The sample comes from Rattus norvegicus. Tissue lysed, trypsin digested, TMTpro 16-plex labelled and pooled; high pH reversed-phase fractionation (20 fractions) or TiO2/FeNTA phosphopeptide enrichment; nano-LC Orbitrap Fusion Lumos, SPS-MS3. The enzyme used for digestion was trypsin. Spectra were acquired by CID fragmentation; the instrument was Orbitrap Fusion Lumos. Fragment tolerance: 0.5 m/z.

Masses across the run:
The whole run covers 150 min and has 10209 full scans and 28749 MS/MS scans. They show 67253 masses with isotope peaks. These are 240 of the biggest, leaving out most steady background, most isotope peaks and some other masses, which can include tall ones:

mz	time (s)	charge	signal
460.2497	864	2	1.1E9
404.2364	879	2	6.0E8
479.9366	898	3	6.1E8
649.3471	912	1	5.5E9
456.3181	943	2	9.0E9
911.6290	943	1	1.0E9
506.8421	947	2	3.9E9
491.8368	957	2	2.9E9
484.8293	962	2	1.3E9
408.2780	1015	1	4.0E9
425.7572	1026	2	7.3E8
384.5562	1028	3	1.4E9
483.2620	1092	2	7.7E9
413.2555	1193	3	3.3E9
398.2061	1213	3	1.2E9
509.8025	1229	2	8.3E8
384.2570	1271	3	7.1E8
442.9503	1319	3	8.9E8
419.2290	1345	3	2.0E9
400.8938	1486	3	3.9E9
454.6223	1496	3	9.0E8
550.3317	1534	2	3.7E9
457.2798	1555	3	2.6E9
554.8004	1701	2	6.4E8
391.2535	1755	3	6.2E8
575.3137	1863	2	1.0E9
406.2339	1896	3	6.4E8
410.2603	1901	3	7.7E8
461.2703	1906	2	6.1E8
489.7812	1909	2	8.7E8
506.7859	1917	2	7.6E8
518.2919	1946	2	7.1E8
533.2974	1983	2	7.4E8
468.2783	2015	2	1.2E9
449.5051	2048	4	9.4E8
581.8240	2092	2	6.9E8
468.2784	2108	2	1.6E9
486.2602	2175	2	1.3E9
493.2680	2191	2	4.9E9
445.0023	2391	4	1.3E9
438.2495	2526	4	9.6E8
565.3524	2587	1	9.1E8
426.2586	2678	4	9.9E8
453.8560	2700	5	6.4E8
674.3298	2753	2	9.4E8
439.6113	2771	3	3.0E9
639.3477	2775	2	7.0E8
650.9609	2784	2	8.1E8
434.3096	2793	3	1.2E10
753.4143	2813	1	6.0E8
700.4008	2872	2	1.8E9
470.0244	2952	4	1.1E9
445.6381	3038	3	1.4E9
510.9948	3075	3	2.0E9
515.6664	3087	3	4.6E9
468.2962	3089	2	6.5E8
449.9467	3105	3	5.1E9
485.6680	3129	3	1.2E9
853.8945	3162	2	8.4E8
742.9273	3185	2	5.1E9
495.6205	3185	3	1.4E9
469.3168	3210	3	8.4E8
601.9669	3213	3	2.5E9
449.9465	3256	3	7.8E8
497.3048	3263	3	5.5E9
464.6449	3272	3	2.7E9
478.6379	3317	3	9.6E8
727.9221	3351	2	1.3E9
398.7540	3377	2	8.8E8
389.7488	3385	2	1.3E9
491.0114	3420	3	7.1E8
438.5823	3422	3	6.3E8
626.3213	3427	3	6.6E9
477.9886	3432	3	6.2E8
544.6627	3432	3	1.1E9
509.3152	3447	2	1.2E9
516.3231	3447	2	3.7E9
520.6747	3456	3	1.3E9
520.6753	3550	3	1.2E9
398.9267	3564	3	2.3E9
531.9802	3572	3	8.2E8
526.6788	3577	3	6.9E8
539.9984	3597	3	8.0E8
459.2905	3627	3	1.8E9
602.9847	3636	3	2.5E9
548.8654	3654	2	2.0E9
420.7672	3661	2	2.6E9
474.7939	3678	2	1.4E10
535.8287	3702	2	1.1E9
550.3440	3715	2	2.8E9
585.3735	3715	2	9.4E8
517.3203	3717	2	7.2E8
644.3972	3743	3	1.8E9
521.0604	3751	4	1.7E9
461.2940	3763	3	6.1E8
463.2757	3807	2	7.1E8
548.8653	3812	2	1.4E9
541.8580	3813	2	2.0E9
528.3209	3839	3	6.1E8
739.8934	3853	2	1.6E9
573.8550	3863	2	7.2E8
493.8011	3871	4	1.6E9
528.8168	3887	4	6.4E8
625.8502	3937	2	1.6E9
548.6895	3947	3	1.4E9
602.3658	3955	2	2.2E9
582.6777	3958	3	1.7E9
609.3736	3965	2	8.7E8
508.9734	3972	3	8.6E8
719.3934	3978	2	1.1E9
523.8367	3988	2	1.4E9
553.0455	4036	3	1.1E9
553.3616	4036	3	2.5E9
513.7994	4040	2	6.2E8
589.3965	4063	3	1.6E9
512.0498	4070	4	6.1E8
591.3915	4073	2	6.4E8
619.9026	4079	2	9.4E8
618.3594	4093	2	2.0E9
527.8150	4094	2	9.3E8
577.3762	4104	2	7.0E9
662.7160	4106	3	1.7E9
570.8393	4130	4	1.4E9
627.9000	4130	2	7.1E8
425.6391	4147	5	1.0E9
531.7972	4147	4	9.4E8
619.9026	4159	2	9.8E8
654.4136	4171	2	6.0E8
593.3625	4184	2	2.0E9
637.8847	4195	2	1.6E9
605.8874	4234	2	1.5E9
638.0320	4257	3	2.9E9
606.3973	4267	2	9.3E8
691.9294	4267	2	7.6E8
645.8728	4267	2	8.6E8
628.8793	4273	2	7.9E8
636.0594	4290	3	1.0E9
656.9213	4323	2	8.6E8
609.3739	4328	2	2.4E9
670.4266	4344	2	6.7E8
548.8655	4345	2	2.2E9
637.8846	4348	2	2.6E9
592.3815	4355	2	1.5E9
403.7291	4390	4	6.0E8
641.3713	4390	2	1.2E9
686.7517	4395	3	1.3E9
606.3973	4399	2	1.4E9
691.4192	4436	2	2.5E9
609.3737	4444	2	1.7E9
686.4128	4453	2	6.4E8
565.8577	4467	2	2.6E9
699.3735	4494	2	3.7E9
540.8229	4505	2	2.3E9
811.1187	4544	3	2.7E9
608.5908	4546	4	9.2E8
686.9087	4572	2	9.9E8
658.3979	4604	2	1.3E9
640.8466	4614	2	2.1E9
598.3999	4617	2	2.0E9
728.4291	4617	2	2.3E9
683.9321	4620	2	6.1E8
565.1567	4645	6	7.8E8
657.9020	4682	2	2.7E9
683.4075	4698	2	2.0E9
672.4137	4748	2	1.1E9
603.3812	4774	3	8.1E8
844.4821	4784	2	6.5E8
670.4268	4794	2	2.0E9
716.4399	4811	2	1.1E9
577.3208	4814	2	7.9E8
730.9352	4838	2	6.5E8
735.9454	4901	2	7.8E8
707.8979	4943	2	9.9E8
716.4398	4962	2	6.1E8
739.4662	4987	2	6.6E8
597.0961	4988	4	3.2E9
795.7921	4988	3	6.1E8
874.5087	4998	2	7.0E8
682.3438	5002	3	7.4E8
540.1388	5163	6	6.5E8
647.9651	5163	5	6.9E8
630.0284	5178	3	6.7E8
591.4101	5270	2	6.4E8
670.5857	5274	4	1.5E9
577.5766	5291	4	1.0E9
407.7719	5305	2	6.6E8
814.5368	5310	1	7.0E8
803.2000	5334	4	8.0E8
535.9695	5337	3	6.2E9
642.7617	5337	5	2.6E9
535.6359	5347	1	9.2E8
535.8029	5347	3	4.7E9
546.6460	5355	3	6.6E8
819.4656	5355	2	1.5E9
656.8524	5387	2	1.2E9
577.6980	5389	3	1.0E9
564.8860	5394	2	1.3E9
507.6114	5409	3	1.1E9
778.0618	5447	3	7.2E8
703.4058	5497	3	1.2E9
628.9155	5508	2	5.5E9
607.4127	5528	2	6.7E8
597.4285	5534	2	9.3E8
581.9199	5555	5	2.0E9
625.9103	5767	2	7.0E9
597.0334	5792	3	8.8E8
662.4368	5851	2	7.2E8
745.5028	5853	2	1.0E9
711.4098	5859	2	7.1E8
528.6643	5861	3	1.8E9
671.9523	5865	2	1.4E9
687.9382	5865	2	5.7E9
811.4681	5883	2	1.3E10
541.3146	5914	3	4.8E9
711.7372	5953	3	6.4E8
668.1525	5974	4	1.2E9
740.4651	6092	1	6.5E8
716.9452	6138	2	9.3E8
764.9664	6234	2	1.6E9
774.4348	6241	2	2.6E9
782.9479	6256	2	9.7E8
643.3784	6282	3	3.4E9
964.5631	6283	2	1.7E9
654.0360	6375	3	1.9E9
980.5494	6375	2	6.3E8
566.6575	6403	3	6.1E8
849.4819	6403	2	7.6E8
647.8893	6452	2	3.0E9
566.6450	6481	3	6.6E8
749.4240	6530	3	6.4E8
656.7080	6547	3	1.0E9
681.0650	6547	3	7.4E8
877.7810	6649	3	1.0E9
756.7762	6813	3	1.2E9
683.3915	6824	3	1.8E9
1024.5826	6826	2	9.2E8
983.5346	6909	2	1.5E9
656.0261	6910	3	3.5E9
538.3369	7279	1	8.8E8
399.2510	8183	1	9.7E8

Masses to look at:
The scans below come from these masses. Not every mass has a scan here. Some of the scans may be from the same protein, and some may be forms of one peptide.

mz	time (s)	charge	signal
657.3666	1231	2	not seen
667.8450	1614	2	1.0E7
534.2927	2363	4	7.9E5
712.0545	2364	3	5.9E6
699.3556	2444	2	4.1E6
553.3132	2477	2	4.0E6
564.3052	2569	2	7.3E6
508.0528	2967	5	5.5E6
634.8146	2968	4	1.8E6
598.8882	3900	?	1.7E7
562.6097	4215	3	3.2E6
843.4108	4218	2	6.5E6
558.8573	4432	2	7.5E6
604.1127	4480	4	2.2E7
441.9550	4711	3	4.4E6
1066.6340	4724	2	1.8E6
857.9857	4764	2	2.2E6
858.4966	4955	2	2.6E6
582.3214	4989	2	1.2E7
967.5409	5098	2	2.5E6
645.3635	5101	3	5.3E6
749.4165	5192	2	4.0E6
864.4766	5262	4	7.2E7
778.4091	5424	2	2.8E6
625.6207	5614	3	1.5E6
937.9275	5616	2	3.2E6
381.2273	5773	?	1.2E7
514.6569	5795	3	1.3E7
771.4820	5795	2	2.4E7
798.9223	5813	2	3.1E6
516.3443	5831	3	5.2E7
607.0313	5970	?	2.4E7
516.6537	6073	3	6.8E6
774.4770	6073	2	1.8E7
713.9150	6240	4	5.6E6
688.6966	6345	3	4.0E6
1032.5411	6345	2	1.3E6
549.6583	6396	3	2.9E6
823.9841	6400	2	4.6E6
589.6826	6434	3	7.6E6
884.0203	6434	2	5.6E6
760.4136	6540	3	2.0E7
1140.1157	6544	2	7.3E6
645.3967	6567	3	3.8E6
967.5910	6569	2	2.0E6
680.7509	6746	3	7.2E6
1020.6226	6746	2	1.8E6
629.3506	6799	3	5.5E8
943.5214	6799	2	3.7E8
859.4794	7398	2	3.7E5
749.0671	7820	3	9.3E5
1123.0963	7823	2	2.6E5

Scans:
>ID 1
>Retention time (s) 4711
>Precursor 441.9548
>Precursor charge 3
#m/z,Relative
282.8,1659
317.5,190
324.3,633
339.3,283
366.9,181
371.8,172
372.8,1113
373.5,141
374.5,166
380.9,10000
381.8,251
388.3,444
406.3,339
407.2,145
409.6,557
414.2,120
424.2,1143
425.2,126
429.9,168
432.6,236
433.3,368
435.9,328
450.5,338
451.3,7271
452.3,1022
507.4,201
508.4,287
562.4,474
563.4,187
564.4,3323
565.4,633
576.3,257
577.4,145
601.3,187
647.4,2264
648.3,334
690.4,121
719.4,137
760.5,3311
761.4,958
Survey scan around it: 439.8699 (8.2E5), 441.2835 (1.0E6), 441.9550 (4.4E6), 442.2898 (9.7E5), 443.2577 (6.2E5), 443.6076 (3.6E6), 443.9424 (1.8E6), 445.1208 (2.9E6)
Labelled peaks:
451.3	y1
564.4	y2
282.8	y2^2
339.3	y3^2
576.3	b3
647.4	b4
324.3	b4^2
760.5	b5
380.9	b5^2
433.3	y1-H2O
452.3	y1+i
565.4	y2+i
648.3	b4+i
761.4	b5+i
Peptide matches:
  [+304.2071]-PSSALLK[+304.2071] | 0.30
  [+304.2071]-DGVALLK[+304.2071] | 0.25
  [+304.2071]-TPGSLLK[+304.2071] | 0.15

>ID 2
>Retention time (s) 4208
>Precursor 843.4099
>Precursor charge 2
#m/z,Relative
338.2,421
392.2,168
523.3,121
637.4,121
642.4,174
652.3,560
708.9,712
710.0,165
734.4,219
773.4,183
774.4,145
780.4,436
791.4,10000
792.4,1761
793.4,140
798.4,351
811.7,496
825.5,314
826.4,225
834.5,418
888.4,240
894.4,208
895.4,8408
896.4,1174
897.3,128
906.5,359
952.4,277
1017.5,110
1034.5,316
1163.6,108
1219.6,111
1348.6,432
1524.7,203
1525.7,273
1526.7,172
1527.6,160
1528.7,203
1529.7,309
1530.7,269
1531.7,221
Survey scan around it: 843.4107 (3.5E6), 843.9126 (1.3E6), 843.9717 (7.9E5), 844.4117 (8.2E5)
Labelled peaks:
338.2	y2
637.4	y5
734.4	y6
791.4	y7
906.5	y8
1034.5	y9
392.2	b1
523.3	b2
652.3	b3
780.4	b4
895.4	b5
952.4	b6
1219.6	b9
1348.6	b10
773.4	y7-H2O
888.4	y8-H2O
1017.5	y9-NH3
834.5	p-H2O^2
792.4	y7+i
896.4	b5+i
Peptide matches:
  [+304.2071]-SMEQN[+0.9840]GPGLEYR | 0.99

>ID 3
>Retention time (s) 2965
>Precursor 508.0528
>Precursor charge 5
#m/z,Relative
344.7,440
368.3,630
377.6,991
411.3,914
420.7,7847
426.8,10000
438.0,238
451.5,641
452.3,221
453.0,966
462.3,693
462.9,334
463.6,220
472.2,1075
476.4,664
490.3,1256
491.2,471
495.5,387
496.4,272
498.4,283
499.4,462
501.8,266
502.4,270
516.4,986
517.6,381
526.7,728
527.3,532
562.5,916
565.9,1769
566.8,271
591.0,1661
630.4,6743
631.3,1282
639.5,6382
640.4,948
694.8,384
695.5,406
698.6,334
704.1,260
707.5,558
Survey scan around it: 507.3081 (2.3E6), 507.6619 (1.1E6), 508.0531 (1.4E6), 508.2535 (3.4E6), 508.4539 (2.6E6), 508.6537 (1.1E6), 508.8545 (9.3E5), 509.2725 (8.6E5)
Labelled peaks:
591.0	y11^2
639.5	y12^2
516.4	b5^2
565.9	b6^2
630.4	b7^2
472.2	b9^3
426.8	y12^3 or y7^2
562.5	y10^2 or b12^3
Peptide matches:
  [+304.2071]-HYC[+57.0215]HEVEPGAEALHAQVER | 0.99

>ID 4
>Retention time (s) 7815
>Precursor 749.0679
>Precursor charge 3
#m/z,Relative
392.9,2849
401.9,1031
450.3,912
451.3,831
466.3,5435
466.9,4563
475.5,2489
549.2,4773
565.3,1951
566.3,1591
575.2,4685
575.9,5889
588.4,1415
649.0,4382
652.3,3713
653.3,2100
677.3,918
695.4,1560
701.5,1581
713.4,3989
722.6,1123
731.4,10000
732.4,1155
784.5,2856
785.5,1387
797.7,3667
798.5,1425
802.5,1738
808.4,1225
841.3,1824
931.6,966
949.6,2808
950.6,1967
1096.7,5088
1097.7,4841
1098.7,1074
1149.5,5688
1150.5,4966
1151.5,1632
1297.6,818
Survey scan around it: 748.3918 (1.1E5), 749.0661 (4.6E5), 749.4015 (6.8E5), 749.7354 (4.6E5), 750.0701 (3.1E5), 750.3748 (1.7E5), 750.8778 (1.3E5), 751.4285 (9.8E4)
Labelled peaks:
450.3	y3
565.3	y4
652.3	y5
808.4	y7
1149.5	y10
575.2	y10^2
649.0	y11^2
722.6	y12^2
588.4	b3
701.5	b4
802.5	b5
401.9	b5^2
949.6	b6
475.5	b6^2
1096.7	b7
797.7	b12^2
841.3	b13^2
784.5	b5-H2O
931.6	b6-H2O
653.3	y5+i
785.5	b5-H2O+i
950.6	b6+i
1150.5	y10+i
Peptide matches:
  [+304.2071]-IAVLTFFPEN[+0.9840]GVSDFQR | 0.95

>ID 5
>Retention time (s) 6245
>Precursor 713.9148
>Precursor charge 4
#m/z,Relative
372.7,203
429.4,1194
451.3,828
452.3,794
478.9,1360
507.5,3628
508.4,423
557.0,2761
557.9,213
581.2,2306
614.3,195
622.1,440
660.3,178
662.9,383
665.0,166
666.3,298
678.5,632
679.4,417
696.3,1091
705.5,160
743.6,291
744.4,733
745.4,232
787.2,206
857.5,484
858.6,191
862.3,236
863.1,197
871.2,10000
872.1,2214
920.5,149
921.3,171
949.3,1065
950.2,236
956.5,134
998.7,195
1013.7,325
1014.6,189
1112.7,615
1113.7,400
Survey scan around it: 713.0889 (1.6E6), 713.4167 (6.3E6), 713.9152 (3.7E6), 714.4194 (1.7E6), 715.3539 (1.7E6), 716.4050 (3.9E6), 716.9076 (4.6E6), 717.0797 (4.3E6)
Labelled peaks:
451.3	y1
622.1	y5^2
743.6	y7^2
787.2	y8^2
871.2	y10^2
581.2	y10^3
949.3	y12^2
744.4	b4
857.5	b5
429.4	b5^2
478.9	b6^2
1013.7	b7
507.5	b7^2
1112.7	b8
557.0	b8^2
745.4	b4+i
858.6	b5+i
1014.6	b7+i
1113.7	b8+i
Peptide matches:
  [+304.2071]-NDPLLVGVPASENPFK[+304.2071]DK[+304.2071] | 0.99

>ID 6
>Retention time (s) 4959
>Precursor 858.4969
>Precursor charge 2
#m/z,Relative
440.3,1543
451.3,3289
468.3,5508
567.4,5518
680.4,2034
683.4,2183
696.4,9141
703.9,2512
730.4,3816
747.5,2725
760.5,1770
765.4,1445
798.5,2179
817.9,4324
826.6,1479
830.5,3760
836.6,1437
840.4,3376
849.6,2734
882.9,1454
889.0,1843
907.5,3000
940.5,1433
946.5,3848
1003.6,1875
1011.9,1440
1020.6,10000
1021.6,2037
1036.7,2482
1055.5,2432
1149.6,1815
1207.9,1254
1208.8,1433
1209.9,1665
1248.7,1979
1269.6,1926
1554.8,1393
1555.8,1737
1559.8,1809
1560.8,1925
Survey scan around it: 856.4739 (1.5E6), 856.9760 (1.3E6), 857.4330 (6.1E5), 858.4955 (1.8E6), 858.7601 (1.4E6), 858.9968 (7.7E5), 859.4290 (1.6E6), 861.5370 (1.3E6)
Labelled peaks: nothing assigned
Peptide matches: unassigned

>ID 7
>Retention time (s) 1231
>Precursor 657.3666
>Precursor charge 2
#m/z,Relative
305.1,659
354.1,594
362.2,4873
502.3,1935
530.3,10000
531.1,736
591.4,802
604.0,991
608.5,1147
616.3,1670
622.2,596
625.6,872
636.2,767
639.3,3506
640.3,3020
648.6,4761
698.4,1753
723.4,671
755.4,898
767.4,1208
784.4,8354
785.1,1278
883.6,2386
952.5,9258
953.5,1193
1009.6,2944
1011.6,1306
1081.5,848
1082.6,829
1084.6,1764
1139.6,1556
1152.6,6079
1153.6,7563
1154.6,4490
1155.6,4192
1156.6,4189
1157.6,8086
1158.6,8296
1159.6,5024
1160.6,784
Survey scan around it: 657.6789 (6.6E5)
Labelled peaks:
616.3	y5
784.4	y7
952.5	y9
362.2	b1
530.3	b3
698.4	b5
755.4	b6
883.6	b7
1011.6	b8
1139.6	b9
767.4	y7-NH3
502.3	a3
648.6	p-H2O^2
531.1	b3+i
953.5	y9+i
Peptide matches:
  [+304.2071]-GPAPAGQQQR | 0.98

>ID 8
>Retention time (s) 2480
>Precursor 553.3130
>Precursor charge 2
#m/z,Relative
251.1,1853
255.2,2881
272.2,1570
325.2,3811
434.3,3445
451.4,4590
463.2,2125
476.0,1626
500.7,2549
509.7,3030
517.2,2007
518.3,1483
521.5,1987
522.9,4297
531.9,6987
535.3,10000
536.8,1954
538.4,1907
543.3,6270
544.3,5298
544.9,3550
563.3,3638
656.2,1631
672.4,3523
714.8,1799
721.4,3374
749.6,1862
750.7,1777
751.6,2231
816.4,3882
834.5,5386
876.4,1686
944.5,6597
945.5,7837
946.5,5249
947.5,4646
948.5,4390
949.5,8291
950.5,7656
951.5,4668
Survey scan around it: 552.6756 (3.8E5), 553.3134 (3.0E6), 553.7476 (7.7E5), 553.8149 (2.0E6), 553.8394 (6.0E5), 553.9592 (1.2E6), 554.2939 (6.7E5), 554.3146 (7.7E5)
Labelled peaks:
272.2	y2
543.3	y5
672.4	y6
434.3	b1
563.3	b2
721.4	b4
834.5	b5
255.2	y2-NH3
816.4	b5-H2O
535.3	a2
Peptide matches:
  [+304.2071]-EEASIPR | 0.95

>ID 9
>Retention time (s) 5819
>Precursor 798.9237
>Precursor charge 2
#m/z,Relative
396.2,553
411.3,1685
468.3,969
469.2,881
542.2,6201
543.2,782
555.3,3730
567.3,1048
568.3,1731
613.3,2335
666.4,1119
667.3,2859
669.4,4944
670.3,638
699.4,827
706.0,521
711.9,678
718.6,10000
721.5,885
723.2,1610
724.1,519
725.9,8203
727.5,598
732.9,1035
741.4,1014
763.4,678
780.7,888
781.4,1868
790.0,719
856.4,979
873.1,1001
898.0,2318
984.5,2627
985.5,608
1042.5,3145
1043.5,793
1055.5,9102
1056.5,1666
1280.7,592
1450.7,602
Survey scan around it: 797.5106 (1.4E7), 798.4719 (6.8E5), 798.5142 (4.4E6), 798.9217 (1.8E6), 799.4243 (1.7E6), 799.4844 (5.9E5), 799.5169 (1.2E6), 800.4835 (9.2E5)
Labelled peaks:
542.2	y5
613.3	y6
741.4	y7
1042.5	y10
555.3	b2
856.4	b5
984.5	b6
1055.5	b7
1280.7	b9
1450.7	b11
790.0	p-H2O^2
543.2	y5+i
985.5	b6+i
1043.5	y10+i
1056.5	b7+i
Peptide matches:
  [+304.2071]-SYPGFQAPQGLQ | 0.99

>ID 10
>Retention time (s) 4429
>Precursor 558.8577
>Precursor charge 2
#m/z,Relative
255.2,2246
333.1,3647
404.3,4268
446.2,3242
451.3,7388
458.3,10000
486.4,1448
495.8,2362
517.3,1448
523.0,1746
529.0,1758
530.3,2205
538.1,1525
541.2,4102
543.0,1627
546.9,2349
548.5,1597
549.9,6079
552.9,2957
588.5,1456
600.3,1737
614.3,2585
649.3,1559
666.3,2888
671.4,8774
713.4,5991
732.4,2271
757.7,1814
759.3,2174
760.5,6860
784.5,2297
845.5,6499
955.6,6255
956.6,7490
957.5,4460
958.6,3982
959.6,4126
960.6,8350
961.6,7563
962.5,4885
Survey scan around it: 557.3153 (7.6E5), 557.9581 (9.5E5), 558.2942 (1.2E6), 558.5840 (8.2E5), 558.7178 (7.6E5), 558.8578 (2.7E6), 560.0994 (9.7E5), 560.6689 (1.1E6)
Labelled peaks:
600.3	y6
713.4	y7
404.3	b1
517.3	b2
588.5	b3
732.4	b5
845.5	b6
255.2	y2-NH3
549.9	p-H2O^2
Peptide matches:
  [+304.2071]-VLASGLPR | 0.98

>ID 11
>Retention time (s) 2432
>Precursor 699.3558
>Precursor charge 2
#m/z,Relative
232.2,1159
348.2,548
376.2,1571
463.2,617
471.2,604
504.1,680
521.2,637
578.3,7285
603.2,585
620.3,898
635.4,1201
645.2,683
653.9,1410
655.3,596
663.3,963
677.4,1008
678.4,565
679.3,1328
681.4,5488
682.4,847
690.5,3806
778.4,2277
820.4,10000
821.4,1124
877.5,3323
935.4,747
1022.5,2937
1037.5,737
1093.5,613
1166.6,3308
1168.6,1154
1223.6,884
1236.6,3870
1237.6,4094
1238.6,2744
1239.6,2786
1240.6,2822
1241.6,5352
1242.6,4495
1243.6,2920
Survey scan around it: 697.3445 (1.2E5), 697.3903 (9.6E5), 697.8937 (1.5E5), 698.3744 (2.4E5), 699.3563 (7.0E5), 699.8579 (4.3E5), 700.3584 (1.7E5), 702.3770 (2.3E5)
Labelled peaks:
232.2	y2
521.2	y4
620.3	y5
820.4	y7
935.4	y8
1022.5	y9
376.2	b1
463.2	b2
578.3	b3
679.3	b4
778.4	b5
877.5	b6
1037.5	b7
1166.6	b8
1223.6	b9
504.1	y4-NH3
603.2	y5-NH3
348.2	a1
690.5	p-H2O^2
821.4	y7+i
Peptide matches:
  [+304.2071]-ASDTVVC[+57.0215]EGR | 0.99

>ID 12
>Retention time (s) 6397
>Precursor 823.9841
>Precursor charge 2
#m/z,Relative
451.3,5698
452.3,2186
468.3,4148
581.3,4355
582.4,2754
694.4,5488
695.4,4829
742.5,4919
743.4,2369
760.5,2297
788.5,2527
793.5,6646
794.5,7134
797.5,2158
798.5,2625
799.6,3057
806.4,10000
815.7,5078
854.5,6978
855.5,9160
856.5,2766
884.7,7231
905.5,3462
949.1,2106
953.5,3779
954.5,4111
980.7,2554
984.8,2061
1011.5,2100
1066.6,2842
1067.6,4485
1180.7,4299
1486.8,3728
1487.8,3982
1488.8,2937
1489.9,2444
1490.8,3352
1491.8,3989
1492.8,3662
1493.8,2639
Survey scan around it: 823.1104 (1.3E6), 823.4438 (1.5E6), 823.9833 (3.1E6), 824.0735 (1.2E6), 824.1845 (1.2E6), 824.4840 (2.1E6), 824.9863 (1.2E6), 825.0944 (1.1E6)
Labelled peaks:
451.3	y1
797.5	y3
854.5	y4
953.5	y5
1066.6	y6
468.3	b1
581.3	b2
694.4	b3
793.5	b4
452.3	y1+i
Peptide matches:
  [+304.2071]-YILVGC[+57.0215]WK[+304.2071] | 0.99

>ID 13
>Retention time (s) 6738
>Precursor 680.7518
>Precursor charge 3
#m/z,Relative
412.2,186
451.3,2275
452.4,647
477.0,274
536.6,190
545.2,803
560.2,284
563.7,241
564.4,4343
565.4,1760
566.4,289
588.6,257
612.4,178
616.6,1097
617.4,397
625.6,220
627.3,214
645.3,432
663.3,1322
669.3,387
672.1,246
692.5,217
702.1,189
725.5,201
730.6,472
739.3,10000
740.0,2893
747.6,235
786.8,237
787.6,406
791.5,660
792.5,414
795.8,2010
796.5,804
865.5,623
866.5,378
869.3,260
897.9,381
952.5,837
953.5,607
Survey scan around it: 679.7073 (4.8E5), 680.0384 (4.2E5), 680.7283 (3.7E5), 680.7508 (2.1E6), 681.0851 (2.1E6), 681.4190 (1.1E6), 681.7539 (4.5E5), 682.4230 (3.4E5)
Labelled peaks:
451.3	y1
564.4	y2
791.5	y4
545.2	y7^2
865.5	b5
952.5	b6
477.0	b6^2
625.6	b9^2
739.3	b11^2
795.8	b12^2
616.6	b9-H2O^2
452.4	y1+i
565.4	y2+i
792.5	y4+i
866.5	b5+i
953.5	b6+i
Peptide matches:
  [+304.2071]-LAQTFSPSINILK[+304.2071] | 0.99

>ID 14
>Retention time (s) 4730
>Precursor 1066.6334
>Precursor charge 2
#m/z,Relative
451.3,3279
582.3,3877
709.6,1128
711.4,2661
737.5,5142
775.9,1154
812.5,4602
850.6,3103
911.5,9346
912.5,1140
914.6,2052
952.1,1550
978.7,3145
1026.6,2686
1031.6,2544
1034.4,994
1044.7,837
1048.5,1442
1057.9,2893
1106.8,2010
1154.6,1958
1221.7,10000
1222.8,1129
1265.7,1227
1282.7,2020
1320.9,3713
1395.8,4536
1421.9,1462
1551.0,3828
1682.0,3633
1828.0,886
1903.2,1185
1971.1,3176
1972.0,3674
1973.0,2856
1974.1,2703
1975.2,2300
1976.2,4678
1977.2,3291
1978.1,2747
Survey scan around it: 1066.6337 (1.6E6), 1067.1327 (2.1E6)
Labelled peaks:
451.3	y1
582.3	y2
711.4	y3
812.5	y4
911.5	y5
1026.6	y6
1154.6	y7
1282.7	y8
1395.8	y9
737.5	b1
850.6	b2
978.7	b3
1106.8	b4
1221.7	b5
1320.9	b6
1421.9	b7
1551.0	b8
775.9	b8^2
1682.0	b9
1265.7	y8-NH3
709.6	a1
1057.9	p-H2O^2
912.5	y5+i
1222.8	b5+i
Peptide matches:
  [+304.2071]-K[+304.2071]LQQDVTEMK[+304.2071] | 0.99

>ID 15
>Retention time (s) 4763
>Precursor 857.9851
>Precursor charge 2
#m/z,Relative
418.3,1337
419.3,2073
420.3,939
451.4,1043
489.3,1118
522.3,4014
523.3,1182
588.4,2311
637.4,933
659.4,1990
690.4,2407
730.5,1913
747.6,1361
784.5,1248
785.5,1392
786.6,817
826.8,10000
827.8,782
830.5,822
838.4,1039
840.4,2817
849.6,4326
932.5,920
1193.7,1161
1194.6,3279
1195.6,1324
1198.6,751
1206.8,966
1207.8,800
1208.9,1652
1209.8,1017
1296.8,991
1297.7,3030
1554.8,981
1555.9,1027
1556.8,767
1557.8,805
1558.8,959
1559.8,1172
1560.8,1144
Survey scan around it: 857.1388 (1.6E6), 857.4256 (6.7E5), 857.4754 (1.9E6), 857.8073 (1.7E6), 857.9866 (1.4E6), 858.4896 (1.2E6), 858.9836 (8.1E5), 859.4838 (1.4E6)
Labelled peaks:
451.4	y1
522.3	y2
637.4	y3
784.5	y4
1296.8	y9
419.3	b1
1193.7	b8
523.3	y2+i
Peptide matches:
  [+304.2071]-NPTNTVFDAK[+304.2071] | 0.99

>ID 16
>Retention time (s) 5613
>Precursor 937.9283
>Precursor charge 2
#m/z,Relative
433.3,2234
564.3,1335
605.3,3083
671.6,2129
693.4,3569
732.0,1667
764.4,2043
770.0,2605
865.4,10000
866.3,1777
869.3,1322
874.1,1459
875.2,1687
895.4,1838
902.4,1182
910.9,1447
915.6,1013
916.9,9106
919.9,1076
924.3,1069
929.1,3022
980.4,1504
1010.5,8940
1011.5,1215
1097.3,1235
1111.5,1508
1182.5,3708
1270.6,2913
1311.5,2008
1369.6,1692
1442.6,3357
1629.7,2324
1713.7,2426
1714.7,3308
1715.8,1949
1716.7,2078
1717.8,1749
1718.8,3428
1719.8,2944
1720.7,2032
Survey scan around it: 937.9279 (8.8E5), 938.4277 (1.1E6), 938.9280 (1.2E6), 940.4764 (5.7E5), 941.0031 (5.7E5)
Labelled peaks:
605.3	y5
865.4	y7
980.4	y8
1111.5	y9
1182.5	y10
1311.5	y11
1442.6	y12
433.3	b1
564.3	b2
693.4	b3
764.4	b4
895.4	b5
1010.5	b6
1270.6	b8
1369.6	b9
1629.7	b11
929.1	p-H2O^2
866.3	y7+i
1011.5	b6+i
Peptide matches:
  [+304.2071]-QMEAMDMEVMEAR | 0.99

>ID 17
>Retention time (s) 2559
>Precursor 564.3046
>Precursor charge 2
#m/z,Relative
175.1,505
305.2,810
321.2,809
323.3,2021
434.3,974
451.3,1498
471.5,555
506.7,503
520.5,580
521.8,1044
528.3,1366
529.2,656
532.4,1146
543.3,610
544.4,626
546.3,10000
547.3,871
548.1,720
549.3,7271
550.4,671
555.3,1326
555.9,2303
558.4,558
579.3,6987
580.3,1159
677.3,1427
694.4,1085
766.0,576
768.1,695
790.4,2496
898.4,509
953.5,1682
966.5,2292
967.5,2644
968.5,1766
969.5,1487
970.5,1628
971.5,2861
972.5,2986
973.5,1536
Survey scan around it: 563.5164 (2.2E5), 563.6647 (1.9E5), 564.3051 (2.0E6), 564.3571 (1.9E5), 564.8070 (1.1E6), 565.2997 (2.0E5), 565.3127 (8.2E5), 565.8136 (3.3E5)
Labelled peaks:
175.1	y1
451.3	y3
579.3	y5
694.4	y6
434.3	b1
549.3	b2
677.3	b4
790.4	b5
953.5	b6
321.2	y2-NH3
555.3	p-H2O^2
550.4	b2+i
580.3	y5+i
Peptide matches:
  [+304.2071]-EDAGIYR | 0.98

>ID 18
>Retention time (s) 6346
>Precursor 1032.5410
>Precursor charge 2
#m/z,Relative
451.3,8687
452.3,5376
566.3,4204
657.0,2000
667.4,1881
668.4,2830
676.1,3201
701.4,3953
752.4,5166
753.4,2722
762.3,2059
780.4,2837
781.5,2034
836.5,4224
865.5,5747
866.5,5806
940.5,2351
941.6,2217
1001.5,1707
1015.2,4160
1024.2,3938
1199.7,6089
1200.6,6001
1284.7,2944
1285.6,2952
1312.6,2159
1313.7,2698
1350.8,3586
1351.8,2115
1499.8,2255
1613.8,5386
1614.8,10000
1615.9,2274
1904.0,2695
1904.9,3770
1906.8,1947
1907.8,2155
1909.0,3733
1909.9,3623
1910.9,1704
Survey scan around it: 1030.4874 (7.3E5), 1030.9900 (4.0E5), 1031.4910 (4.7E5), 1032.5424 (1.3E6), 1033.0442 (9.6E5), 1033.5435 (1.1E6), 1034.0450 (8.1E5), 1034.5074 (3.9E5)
Labelled peaks:
451.3	y1
752.4	y3
865.5	y4
1284.7	y8
667.4	b4
780.4	b5
940.5	b6
1199.7	b9
1312.6	b10
1613.8	b12
762.3	b5-H2O
566.3	y2 or b3
753.4	y3+i
1285.6	y8+i
Peptide matches:
  [+304.2071]-FGGTIC[+57.0215]SGDIWDK[+304.2071] | 0.99

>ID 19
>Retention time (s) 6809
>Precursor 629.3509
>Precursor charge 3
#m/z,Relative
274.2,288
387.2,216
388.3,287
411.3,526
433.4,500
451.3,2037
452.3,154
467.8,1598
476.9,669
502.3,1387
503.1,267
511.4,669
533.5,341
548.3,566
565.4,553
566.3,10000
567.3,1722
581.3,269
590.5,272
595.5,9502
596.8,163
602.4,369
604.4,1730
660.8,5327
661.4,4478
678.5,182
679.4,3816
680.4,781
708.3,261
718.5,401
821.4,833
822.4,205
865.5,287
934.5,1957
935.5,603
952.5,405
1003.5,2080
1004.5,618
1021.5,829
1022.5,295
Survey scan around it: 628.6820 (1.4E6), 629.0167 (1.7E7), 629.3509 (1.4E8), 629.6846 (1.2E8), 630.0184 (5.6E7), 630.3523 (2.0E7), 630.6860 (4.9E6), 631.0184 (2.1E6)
Labelled peaks:
451.3	y1
566.3	y2
679.4	y3
865.5	y4
952.5	y5
476.9	y5^2
533.5	y6^2
708.3	b3
821.4	b4
934.5	b5
1021.5	b6
511.4	b6^2
604.4	b7^2
660.8	b8^2
718.5	b9^2
548.3	y2-H2O
1003.5	b6-H2O
502.3	b6-H2O^2
595.5	b7-H2O^2
467.8	b5^2 or y5-H2O^2
452.3	y1+i
567.3	y2+i
822.4	b4+i
1022.5	b6+i
Peptide matches:
  [+304.2071]-C[+57.0215]NEIISWLDK[+304.2071] | 0.99

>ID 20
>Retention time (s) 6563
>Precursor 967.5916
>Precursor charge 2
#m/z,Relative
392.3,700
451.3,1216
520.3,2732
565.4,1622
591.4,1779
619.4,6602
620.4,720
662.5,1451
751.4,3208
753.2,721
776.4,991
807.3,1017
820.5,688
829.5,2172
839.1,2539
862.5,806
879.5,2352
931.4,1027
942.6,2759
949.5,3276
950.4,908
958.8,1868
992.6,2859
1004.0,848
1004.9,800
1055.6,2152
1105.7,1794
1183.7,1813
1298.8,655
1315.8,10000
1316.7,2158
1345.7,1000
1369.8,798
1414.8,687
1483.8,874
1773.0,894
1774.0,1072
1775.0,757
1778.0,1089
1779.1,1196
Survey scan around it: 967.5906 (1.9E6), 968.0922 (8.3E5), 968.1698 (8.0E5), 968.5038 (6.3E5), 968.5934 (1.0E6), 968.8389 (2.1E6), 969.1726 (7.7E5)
Labelled peaks:
451.3	y1
565.4	y2
751.4	y3
879.5	y4
992.6	y5
1105.7	y6
1315.8	y8
1414.8	y9
392.3	b1
520.3	b2
619.4	b3
829.5	b5
942.6	b6
1055.6	b7
1183.7	b8
1369.8	b9
1483.8	b10
862.5	y4-NH3
1298.8	y8-NH3
591.4	a3
958.8	p-H2O^2
620.4	b3+i
1316.7	y8+i
Peptide matches:
  [+304.2071]-SQVPIILQWNK[+304.2071] | 0.99

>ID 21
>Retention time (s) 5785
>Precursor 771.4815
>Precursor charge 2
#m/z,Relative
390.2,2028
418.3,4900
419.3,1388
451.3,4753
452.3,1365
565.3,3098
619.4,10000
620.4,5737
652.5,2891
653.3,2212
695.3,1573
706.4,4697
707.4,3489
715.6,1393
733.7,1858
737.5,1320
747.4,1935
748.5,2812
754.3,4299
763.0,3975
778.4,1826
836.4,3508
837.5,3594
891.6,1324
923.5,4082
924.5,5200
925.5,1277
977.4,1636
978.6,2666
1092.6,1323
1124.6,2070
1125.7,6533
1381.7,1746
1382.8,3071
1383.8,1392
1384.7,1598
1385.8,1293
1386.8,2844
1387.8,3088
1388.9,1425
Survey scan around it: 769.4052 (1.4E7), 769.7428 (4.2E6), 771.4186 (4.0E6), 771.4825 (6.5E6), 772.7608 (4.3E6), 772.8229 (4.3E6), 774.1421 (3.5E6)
Labelled peaks:
451.3	y1
619.4	y3
706.4	y4
1124.6	y8
418.3	b1
565.3	b2
652.5	b3
836.4	b5
923.5	b6
747.4	b4-H2O
390.2	a1
419.3	b1+i
452.3	y1+i
Peptide matches:
  [+304.2071]-IFSIASPAK[+304.2071] | 0.99

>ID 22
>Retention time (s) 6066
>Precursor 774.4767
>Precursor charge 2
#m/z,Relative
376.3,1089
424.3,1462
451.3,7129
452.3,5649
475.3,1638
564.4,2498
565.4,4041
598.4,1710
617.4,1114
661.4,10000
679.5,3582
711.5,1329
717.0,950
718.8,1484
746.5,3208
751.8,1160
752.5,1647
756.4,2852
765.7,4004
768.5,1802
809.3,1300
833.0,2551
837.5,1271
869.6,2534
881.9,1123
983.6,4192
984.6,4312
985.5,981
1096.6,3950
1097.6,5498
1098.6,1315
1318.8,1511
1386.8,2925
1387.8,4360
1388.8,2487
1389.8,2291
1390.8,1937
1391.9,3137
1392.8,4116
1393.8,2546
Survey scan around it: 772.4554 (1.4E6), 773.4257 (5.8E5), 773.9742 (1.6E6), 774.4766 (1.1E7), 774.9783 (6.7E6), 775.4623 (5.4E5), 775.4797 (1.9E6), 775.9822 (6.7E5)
Labelled peaks:
451.3	y1
564.4	y2
711.5	y3
768.5	y4
869.6	y5
983.6	y6
1096.6	y7
565.4	b2
679.5	b3
837.5	b5
984.6	b6
1097.6	b7
661.4	b3-H2O
424.3	a1
765.7	p-H2O^2
985.5	b6+i
1098.6	b7+i
Peptide matches:
  [+304.2071]-FINTGFIK[+304.2071] | 0.99

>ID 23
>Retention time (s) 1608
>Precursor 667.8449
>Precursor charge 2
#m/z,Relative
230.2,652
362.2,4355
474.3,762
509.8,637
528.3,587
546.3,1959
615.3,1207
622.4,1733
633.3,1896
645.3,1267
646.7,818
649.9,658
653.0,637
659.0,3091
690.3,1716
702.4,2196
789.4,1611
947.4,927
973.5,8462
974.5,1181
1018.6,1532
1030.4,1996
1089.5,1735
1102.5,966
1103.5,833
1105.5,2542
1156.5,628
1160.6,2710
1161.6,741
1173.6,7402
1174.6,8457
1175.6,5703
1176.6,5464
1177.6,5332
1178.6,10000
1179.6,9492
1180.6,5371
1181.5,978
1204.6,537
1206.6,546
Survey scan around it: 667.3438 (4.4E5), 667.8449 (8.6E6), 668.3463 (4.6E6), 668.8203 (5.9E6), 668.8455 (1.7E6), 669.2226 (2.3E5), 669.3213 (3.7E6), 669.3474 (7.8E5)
Labelled peaks:
645.3	y6
702.4	y7
789.4	y8
973.5	y10
362.2	b1
546.3	b3
633.3	b4
690.3	b5
947.4	b7
1018.6	b8
1089.5	b9
1160.6	b10
528.3	b3-H2O
615.3	b4-H2O
659.0	p-H2O^2
974.5	y10+i
1161.6	b10+i
Peptide matches:
  [+304.2071]-GPSSGPC[+57.0215]AAAR | 0.99

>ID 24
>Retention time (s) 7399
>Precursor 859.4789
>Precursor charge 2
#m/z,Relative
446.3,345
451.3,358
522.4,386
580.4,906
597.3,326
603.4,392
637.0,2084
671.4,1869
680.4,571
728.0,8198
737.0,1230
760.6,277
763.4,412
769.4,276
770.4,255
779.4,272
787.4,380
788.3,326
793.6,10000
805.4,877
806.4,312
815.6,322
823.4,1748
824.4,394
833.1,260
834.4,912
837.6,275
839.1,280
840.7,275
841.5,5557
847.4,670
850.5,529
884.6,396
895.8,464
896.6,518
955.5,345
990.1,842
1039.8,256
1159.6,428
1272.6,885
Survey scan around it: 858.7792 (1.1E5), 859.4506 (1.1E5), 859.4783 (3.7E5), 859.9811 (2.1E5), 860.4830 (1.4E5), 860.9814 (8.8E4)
Labelled peaks:
446.3	y4
787.4	y7
884.6	y8
955.5	y9
603.4	b3
763.4	b4
834.4	b5
1159.6	b8
1272.6	b9
769.4	y7-H2O
850.5	p-H2O^2
Peptide matches:
  [+304.2071]-NALC[+57.0215]APEVISLIN | 0.90

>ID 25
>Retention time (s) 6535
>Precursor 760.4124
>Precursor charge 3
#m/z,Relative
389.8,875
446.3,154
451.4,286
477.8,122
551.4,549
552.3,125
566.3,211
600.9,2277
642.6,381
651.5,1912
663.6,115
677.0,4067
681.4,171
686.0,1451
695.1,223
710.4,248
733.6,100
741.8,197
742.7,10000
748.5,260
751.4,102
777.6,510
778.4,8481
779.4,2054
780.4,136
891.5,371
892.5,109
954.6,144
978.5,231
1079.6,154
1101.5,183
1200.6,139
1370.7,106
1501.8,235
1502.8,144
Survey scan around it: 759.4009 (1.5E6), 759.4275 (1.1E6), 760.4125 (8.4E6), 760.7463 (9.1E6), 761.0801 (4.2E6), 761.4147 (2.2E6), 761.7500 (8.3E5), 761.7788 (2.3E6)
Labelled peaks:
451.4	y1
566.3	y2
681.4	y3
778.4	y4
389.8	y4^2
891.5	y5
978.5	y6
1079.6	y7
710.4	b3
1101.5	b6
551.4	b6^2
1200.6	b7
600.9	b7^2
651.5	b8^2
695.1	b9^2
1501.8	b10
642.6	b8-H2O^2
686.0	b9-H2O^2
742.7	b10-H2O^2
779.4	y4+i
892.5	y5+i
1502.8	b10+i
Peptide matches:
  [+304.2071]-YNQPFFVTSLPDDK[+304.2071] | 0.99

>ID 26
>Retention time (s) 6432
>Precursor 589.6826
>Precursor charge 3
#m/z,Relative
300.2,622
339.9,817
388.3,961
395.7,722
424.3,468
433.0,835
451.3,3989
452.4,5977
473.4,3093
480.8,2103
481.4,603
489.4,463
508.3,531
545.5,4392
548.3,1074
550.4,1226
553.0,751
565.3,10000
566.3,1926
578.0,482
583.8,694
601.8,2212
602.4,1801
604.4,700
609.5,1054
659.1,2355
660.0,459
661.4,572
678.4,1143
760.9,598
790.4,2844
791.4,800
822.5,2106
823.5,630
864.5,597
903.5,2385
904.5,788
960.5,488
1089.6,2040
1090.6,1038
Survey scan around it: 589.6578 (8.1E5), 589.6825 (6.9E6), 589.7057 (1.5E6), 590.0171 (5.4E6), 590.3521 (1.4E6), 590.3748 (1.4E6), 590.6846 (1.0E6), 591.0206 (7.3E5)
Labelled peaks:
451.3	y1
565.3	y2
678.4	y3
339.9	y3^2
864.5	y5
433.0	y5^2
489.4	y6^2
604.4	b3
790.4	b4
903.5	b5
452.4	b5^2
960.5	b6
1089.6	b7
545.5	b7^2
601.8	b8^2
659.1	b9^2
548.3	y2-NH3
661.4	y3-NH3
583.8	p-H2O^3
566.3	y2+i
791.4	b4+i
904.5	b5+i
1090.6	b7+i
Peptide matches:
  [+304.2071]-GLEWIGEINK[+304.2071] | 0.99

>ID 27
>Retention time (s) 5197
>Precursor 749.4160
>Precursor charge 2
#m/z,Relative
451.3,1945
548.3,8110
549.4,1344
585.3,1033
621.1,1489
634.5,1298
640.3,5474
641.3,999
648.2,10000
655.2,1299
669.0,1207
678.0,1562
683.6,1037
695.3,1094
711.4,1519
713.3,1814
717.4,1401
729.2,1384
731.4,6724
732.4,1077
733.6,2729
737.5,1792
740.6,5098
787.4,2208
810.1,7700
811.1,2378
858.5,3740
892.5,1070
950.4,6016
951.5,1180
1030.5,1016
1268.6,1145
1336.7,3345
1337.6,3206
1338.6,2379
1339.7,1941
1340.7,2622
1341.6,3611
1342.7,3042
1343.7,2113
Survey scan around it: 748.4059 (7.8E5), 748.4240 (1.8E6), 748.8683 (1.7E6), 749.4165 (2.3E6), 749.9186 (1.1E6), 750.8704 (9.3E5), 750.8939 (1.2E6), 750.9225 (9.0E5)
Labelled peaks:
451.3	y1
548.3	y2
711.4	y3
858.5	y4
640.3	b3
787.4	b4
950.4	b5
740.6	p-H2O^2
549.4	y2+i
641.3	b3+i
951.5	b5+i
Peptide matches:
  [+304.2071]-GYDFYPK[+304.2071] | 0.95

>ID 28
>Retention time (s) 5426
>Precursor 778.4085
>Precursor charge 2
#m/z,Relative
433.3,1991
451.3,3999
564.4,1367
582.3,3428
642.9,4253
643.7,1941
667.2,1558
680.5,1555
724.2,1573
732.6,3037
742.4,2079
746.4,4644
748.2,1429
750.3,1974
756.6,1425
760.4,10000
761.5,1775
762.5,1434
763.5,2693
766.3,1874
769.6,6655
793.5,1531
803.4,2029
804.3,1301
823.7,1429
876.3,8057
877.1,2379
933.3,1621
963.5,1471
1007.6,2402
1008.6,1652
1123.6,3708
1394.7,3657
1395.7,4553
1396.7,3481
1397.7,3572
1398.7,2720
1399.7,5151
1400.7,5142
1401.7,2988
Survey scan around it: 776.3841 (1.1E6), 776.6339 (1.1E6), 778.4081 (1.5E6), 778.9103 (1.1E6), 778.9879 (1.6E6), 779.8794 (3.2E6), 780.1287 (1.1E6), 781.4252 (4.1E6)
Labelled peaks:
680.5	y5
793.5	y6
963.5	y8
1123.6	y9
433.3	b1
763.5	b4
1007.6	b6
746.4	b4-NH3
769.6	p-H2O^2
1008.6	b6+i
Peptide matches:
  [+304.2071]-QC[+57.0215]GLLMC[+57.0215]ITR | 0.99

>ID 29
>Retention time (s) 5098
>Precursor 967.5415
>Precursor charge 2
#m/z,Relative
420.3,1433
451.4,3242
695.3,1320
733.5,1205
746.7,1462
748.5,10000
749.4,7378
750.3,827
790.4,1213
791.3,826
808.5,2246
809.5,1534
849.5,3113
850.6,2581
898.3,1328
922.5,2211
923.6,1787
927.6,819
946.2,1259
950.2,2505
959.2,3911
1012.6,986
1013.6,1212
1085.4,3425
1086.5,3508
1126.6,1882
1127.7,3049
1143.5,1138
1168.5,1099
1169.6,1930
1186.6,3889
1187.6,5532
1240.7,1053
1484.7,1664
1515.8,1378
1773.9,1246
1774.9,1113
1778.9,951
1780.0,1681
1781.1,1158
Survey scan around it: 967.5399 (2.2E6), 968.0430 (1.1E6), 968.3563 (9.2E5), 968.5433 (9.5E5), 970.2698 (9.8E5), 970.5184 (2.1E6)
Labelled peaks:
451.4	y1
748.5	y4
849.5	y5
1012.6	y6
1126.6	y7
420.3	b1
695.3	b4
808.5	b5
922.5	b6
1085.4	b7
1186.6	b8
790.4	b5-H2O
1168.5	b8-H2O
1169.6	b8-NH3
Peptide matches:
  [+304.2071]-DSSTINYTPSLK[+304.2071] | 0.99

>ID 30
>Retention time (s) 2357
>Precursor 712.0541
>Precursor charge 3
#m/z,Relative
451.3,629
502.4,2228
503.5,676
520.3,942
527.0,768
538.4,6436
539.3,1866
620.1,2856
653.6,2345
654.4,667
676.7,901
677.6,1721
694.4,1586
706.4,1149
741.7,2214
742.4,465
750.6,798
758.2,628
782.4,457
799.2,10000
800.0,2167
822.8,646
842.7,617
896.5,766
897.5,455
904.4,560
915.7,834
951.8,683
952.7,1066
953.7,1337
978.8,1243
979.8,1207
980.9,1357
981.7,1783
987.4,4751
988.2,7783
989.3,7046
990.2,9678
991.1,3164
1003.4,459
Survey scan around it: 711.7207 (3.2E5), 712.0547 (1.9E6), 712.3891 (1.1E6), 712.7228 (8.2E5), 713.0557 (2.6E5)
Labelled peaks:
451.3	y1
538.4	y2
653.6	y3
782.4	y4
896.5	y5
758.2	y8^2
822.8	y9^2
527.0	b4^2
620.1	b6^2
741.7	b8^2
799.2	b9^2
842.7	b10^2
520.3	y2-H2O
706.4	p-H2O^3
539.3	y2+i
654.4	y3+i
897.5	y5+i
Peptide matches:
  [+304.2071]-GEEK[+304.2071]GENEN[+0.9840]SK[+304.2071] | 0.98

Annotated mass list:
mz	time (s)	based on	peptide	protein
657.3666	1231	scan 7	[+304.2071]-GPAPAGQQQR	Nol6
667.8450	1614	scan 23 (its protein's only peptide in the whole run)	[+304.2071]-GPSSGPC[+57.0215]AAAR	Prex1 (rests on one peptide)
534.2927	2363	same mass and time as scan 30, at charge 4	[+304.2071]-GEEK[+304.2071]GENEN[+0.9840]SK[+304.2071]	Chgb
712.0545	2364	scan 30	[+304.2071]-GEEK[+304.2071]GENEN[+0.9840]SK[+304.2071]	Chgb
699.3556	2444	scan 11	[+304.2071]-ASDTVVC[+57.0215]EGR	Pitpnm1
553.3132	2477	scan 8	[+304.2071]-EEASIPR	Pde4dip
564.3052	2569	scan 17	[+304.2071]-EDAGIYR	Ncam2
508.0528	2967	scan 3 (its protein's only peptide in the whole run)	[+304.2071]-HYC[+57.0215]HEVEPGAEALHAQVER	Mybbp1a (rests on one peptide)
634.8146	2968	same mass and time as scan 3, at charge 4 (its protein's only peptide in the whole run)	[+304.2071]-HYC[+57.0215]HEVEPGAEALHAQVER	Mybbp1a (rests on one peptide)
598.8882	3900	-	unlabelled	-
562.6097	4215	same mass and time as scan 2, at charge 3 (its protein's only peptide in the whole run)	[+304.2071]-SMEQN[+0.9840]GPGLEYR	Chl1 (rests on one peptide)
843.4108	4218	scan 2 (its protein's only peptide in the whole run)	[+304.2071]-SMEQN[+0.9840]GPGLEYR	Chl1 (rests on one peptide)
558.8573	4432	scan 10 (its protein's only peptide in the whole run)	[+304.2071]-VLASGLPR	Abtb3 (rests on one peptide)
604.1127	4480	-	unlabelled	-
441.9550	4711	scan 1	[+304.2071]-PSSALLK[+304.2071] (only a guess)	-
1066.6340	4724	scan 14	[+304.2071]-K[+304.2071]LQQDVTEMK[+304.2071]	Kif21a
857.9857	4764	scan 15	[+304.2071]-NPTNTVFDAK[+304.2071]	Hspa8
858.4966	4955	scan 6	unlabelled	-
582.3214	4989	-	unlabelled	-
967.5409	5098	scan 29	[+304.2071]-DSSTINYTPSLK[+304.2071]	Ig-like domain-containing protein (A0ABK0M4I6)
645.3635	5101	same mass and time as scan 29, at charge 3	[+304.2071]-DSSTINYTPSLK[+304.2071]	Ig-like domain-containing protein (A0ABK0M4I6)
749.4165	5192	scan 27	[+304.2071]-GYDFYPK[+304.2071]	Tpp2
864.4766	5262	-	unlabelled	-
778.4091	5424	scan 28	[+304.2071]-QC[+57.0215]GLLMC[+57.0215]ITR	Ncam2
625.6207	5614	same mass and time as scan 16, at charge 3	[+304.2071]-QMEAMDMEVMEAR	Myo18a
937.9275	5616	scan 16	[+304.2071]-QMEAMDMEVMEAR	Myo18a
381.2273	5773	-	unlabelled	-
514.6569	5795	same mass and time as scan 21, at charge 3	[+304.2071]-IFSIASPAK[+304.2071]	Lactb2
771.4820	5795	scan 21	[+304.2071]-IFSIASPAK[+304.2071]	Lactb2
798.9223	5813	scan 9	[+304.2071]-SYPGFQAPQGLQ	Chgb
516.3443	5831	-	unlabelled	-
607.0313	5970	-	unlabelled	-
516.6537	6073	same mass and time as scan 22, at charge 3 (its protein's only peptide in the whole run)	[+304.2071]-FINTGFIK[+304.2071]	Hsd17b11 (rests on one peptide)
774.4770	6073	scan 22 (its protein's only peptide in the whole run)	[+304.2071]-FINTGFIK[+304.2071]	Hsd17b11 (rests on one peptide)
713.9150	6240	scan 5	[+304.2071]-NDPLLVGVPASENPFK[+304.2071]DK[+304.2071]	Gng7
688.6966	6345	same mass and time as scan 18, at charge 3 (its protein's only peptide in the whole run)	[+304.2071]-FGGTIC[+57.0215]SGDIWDK[+304.2071]	C8a (rests on one peptide)
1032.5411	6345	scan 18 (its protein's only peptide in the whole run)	[+304.2071]-FGGTIC[+57.0215]SGDIWDK[+304.2071]	C8a (rests on one peptide)
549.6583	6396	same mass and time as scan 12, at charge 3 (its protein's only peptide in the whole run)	[+304.2071]-YILVGC[+57.0215]WK[+304.2071]	Arfgef3 (rests on one peptide)
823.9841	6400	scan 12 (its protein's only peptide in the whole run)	[+304.2071]-YILVGC[+57.0215]WK[+304.2071]	Arfgef3 (rests on one peptide)
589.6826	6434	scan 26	[+304.2071]-GLEWIGEINK[+304.2071]	Ig-like domain-containing protein (A0ABK0M4I6)
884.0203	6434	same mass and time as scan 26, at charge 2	[+304.2071]-GLEWIGEINK[+304.2071]	Ig-like domain-containing protein (A0ABK0M4I6)
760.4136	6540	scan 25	[+304.2071]-YNQPFFVTSLPDDK[+304.2071]	Tpp2
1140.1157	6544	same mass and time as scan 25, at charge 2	[+304.2071]-YNQPFFVTSLPDDK[+304.2071]	Tpp2
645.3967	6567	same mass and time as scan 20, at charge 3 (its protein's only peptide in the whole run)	[+304.2071]-SQVPIILQWNK[+304.2071]	Lgi2 (rests on one peptide)
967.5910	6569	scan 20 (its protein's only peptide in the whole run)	[+304.2071]-SQVPIILQWNK[+304.2071]	Lgi2 (rests on one peptide)
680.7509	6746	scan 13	[+304.2071]-LAQTFSPSINILK[+304.2071]	Thnsl1
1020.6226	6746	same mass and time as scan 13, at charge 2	[+304.2071]-LAQTFSPSINILK[+304.2071]	Thnsl1
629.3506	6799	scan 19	[+304.2071]-C[+57.0215]NEIISWLDK[+304.2071]	Hspa8
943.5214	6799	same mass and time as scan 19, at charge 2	[+304.2071]-C[+57.0215]NEIISWLDK[+304.2071]	Hspa8
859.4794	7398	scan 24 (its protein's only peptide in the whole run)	[+304.2071]-NALC[+57.0215]APEVISLIN	Faf2 (rests on one peptide)
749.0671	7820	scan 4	[+304.2071]-IAVLTFFPEN[+0.9840]GVSDFQR	Thnsl1
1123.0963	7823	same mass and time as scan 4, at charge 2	[+304.2071]-IAVLTFFPEN[+0.9840]GVSDFQR	Thnsl1

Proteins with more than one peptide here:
- Scans 4 and 13: 2 peptides of Threonine synthase-like 1 (Thnsl1, E9PTK4). These scans cover residues 401-417 and 556-568 of its 745 residues.
- Scans 9 and 30: 2 peptides of Secretogranin-1 (Chgb, O35314). These scans cover residues 70-80 and 345-356 of its 675 residues.
- Scans 15 and 19: 2 peptides of Heat shock cognate 71 kDa protein (Hspa8, P63018). These scans cover residues 62-71 and 574-583 of its 646 residues.
- Scans 17 and 28: 2 peptides of Neural cell adhesion molecule 2 (Ncam2, Q6RKB3). These scans cover residues 86-92 and 728-737 of its 837 residues.
- Scans 25 and 27: 2 peptides of Tripeptidyl-peptidase 2 (Tpp2, Q64560). These scans cover residues 117-123 and 945-958 of its 1249 residues.
- Scans 26 and 29: 2 peptides of Ig-like domain-containing protein (A0ABK0M4I6). These scans cover residues 44-65 of its 120 residues.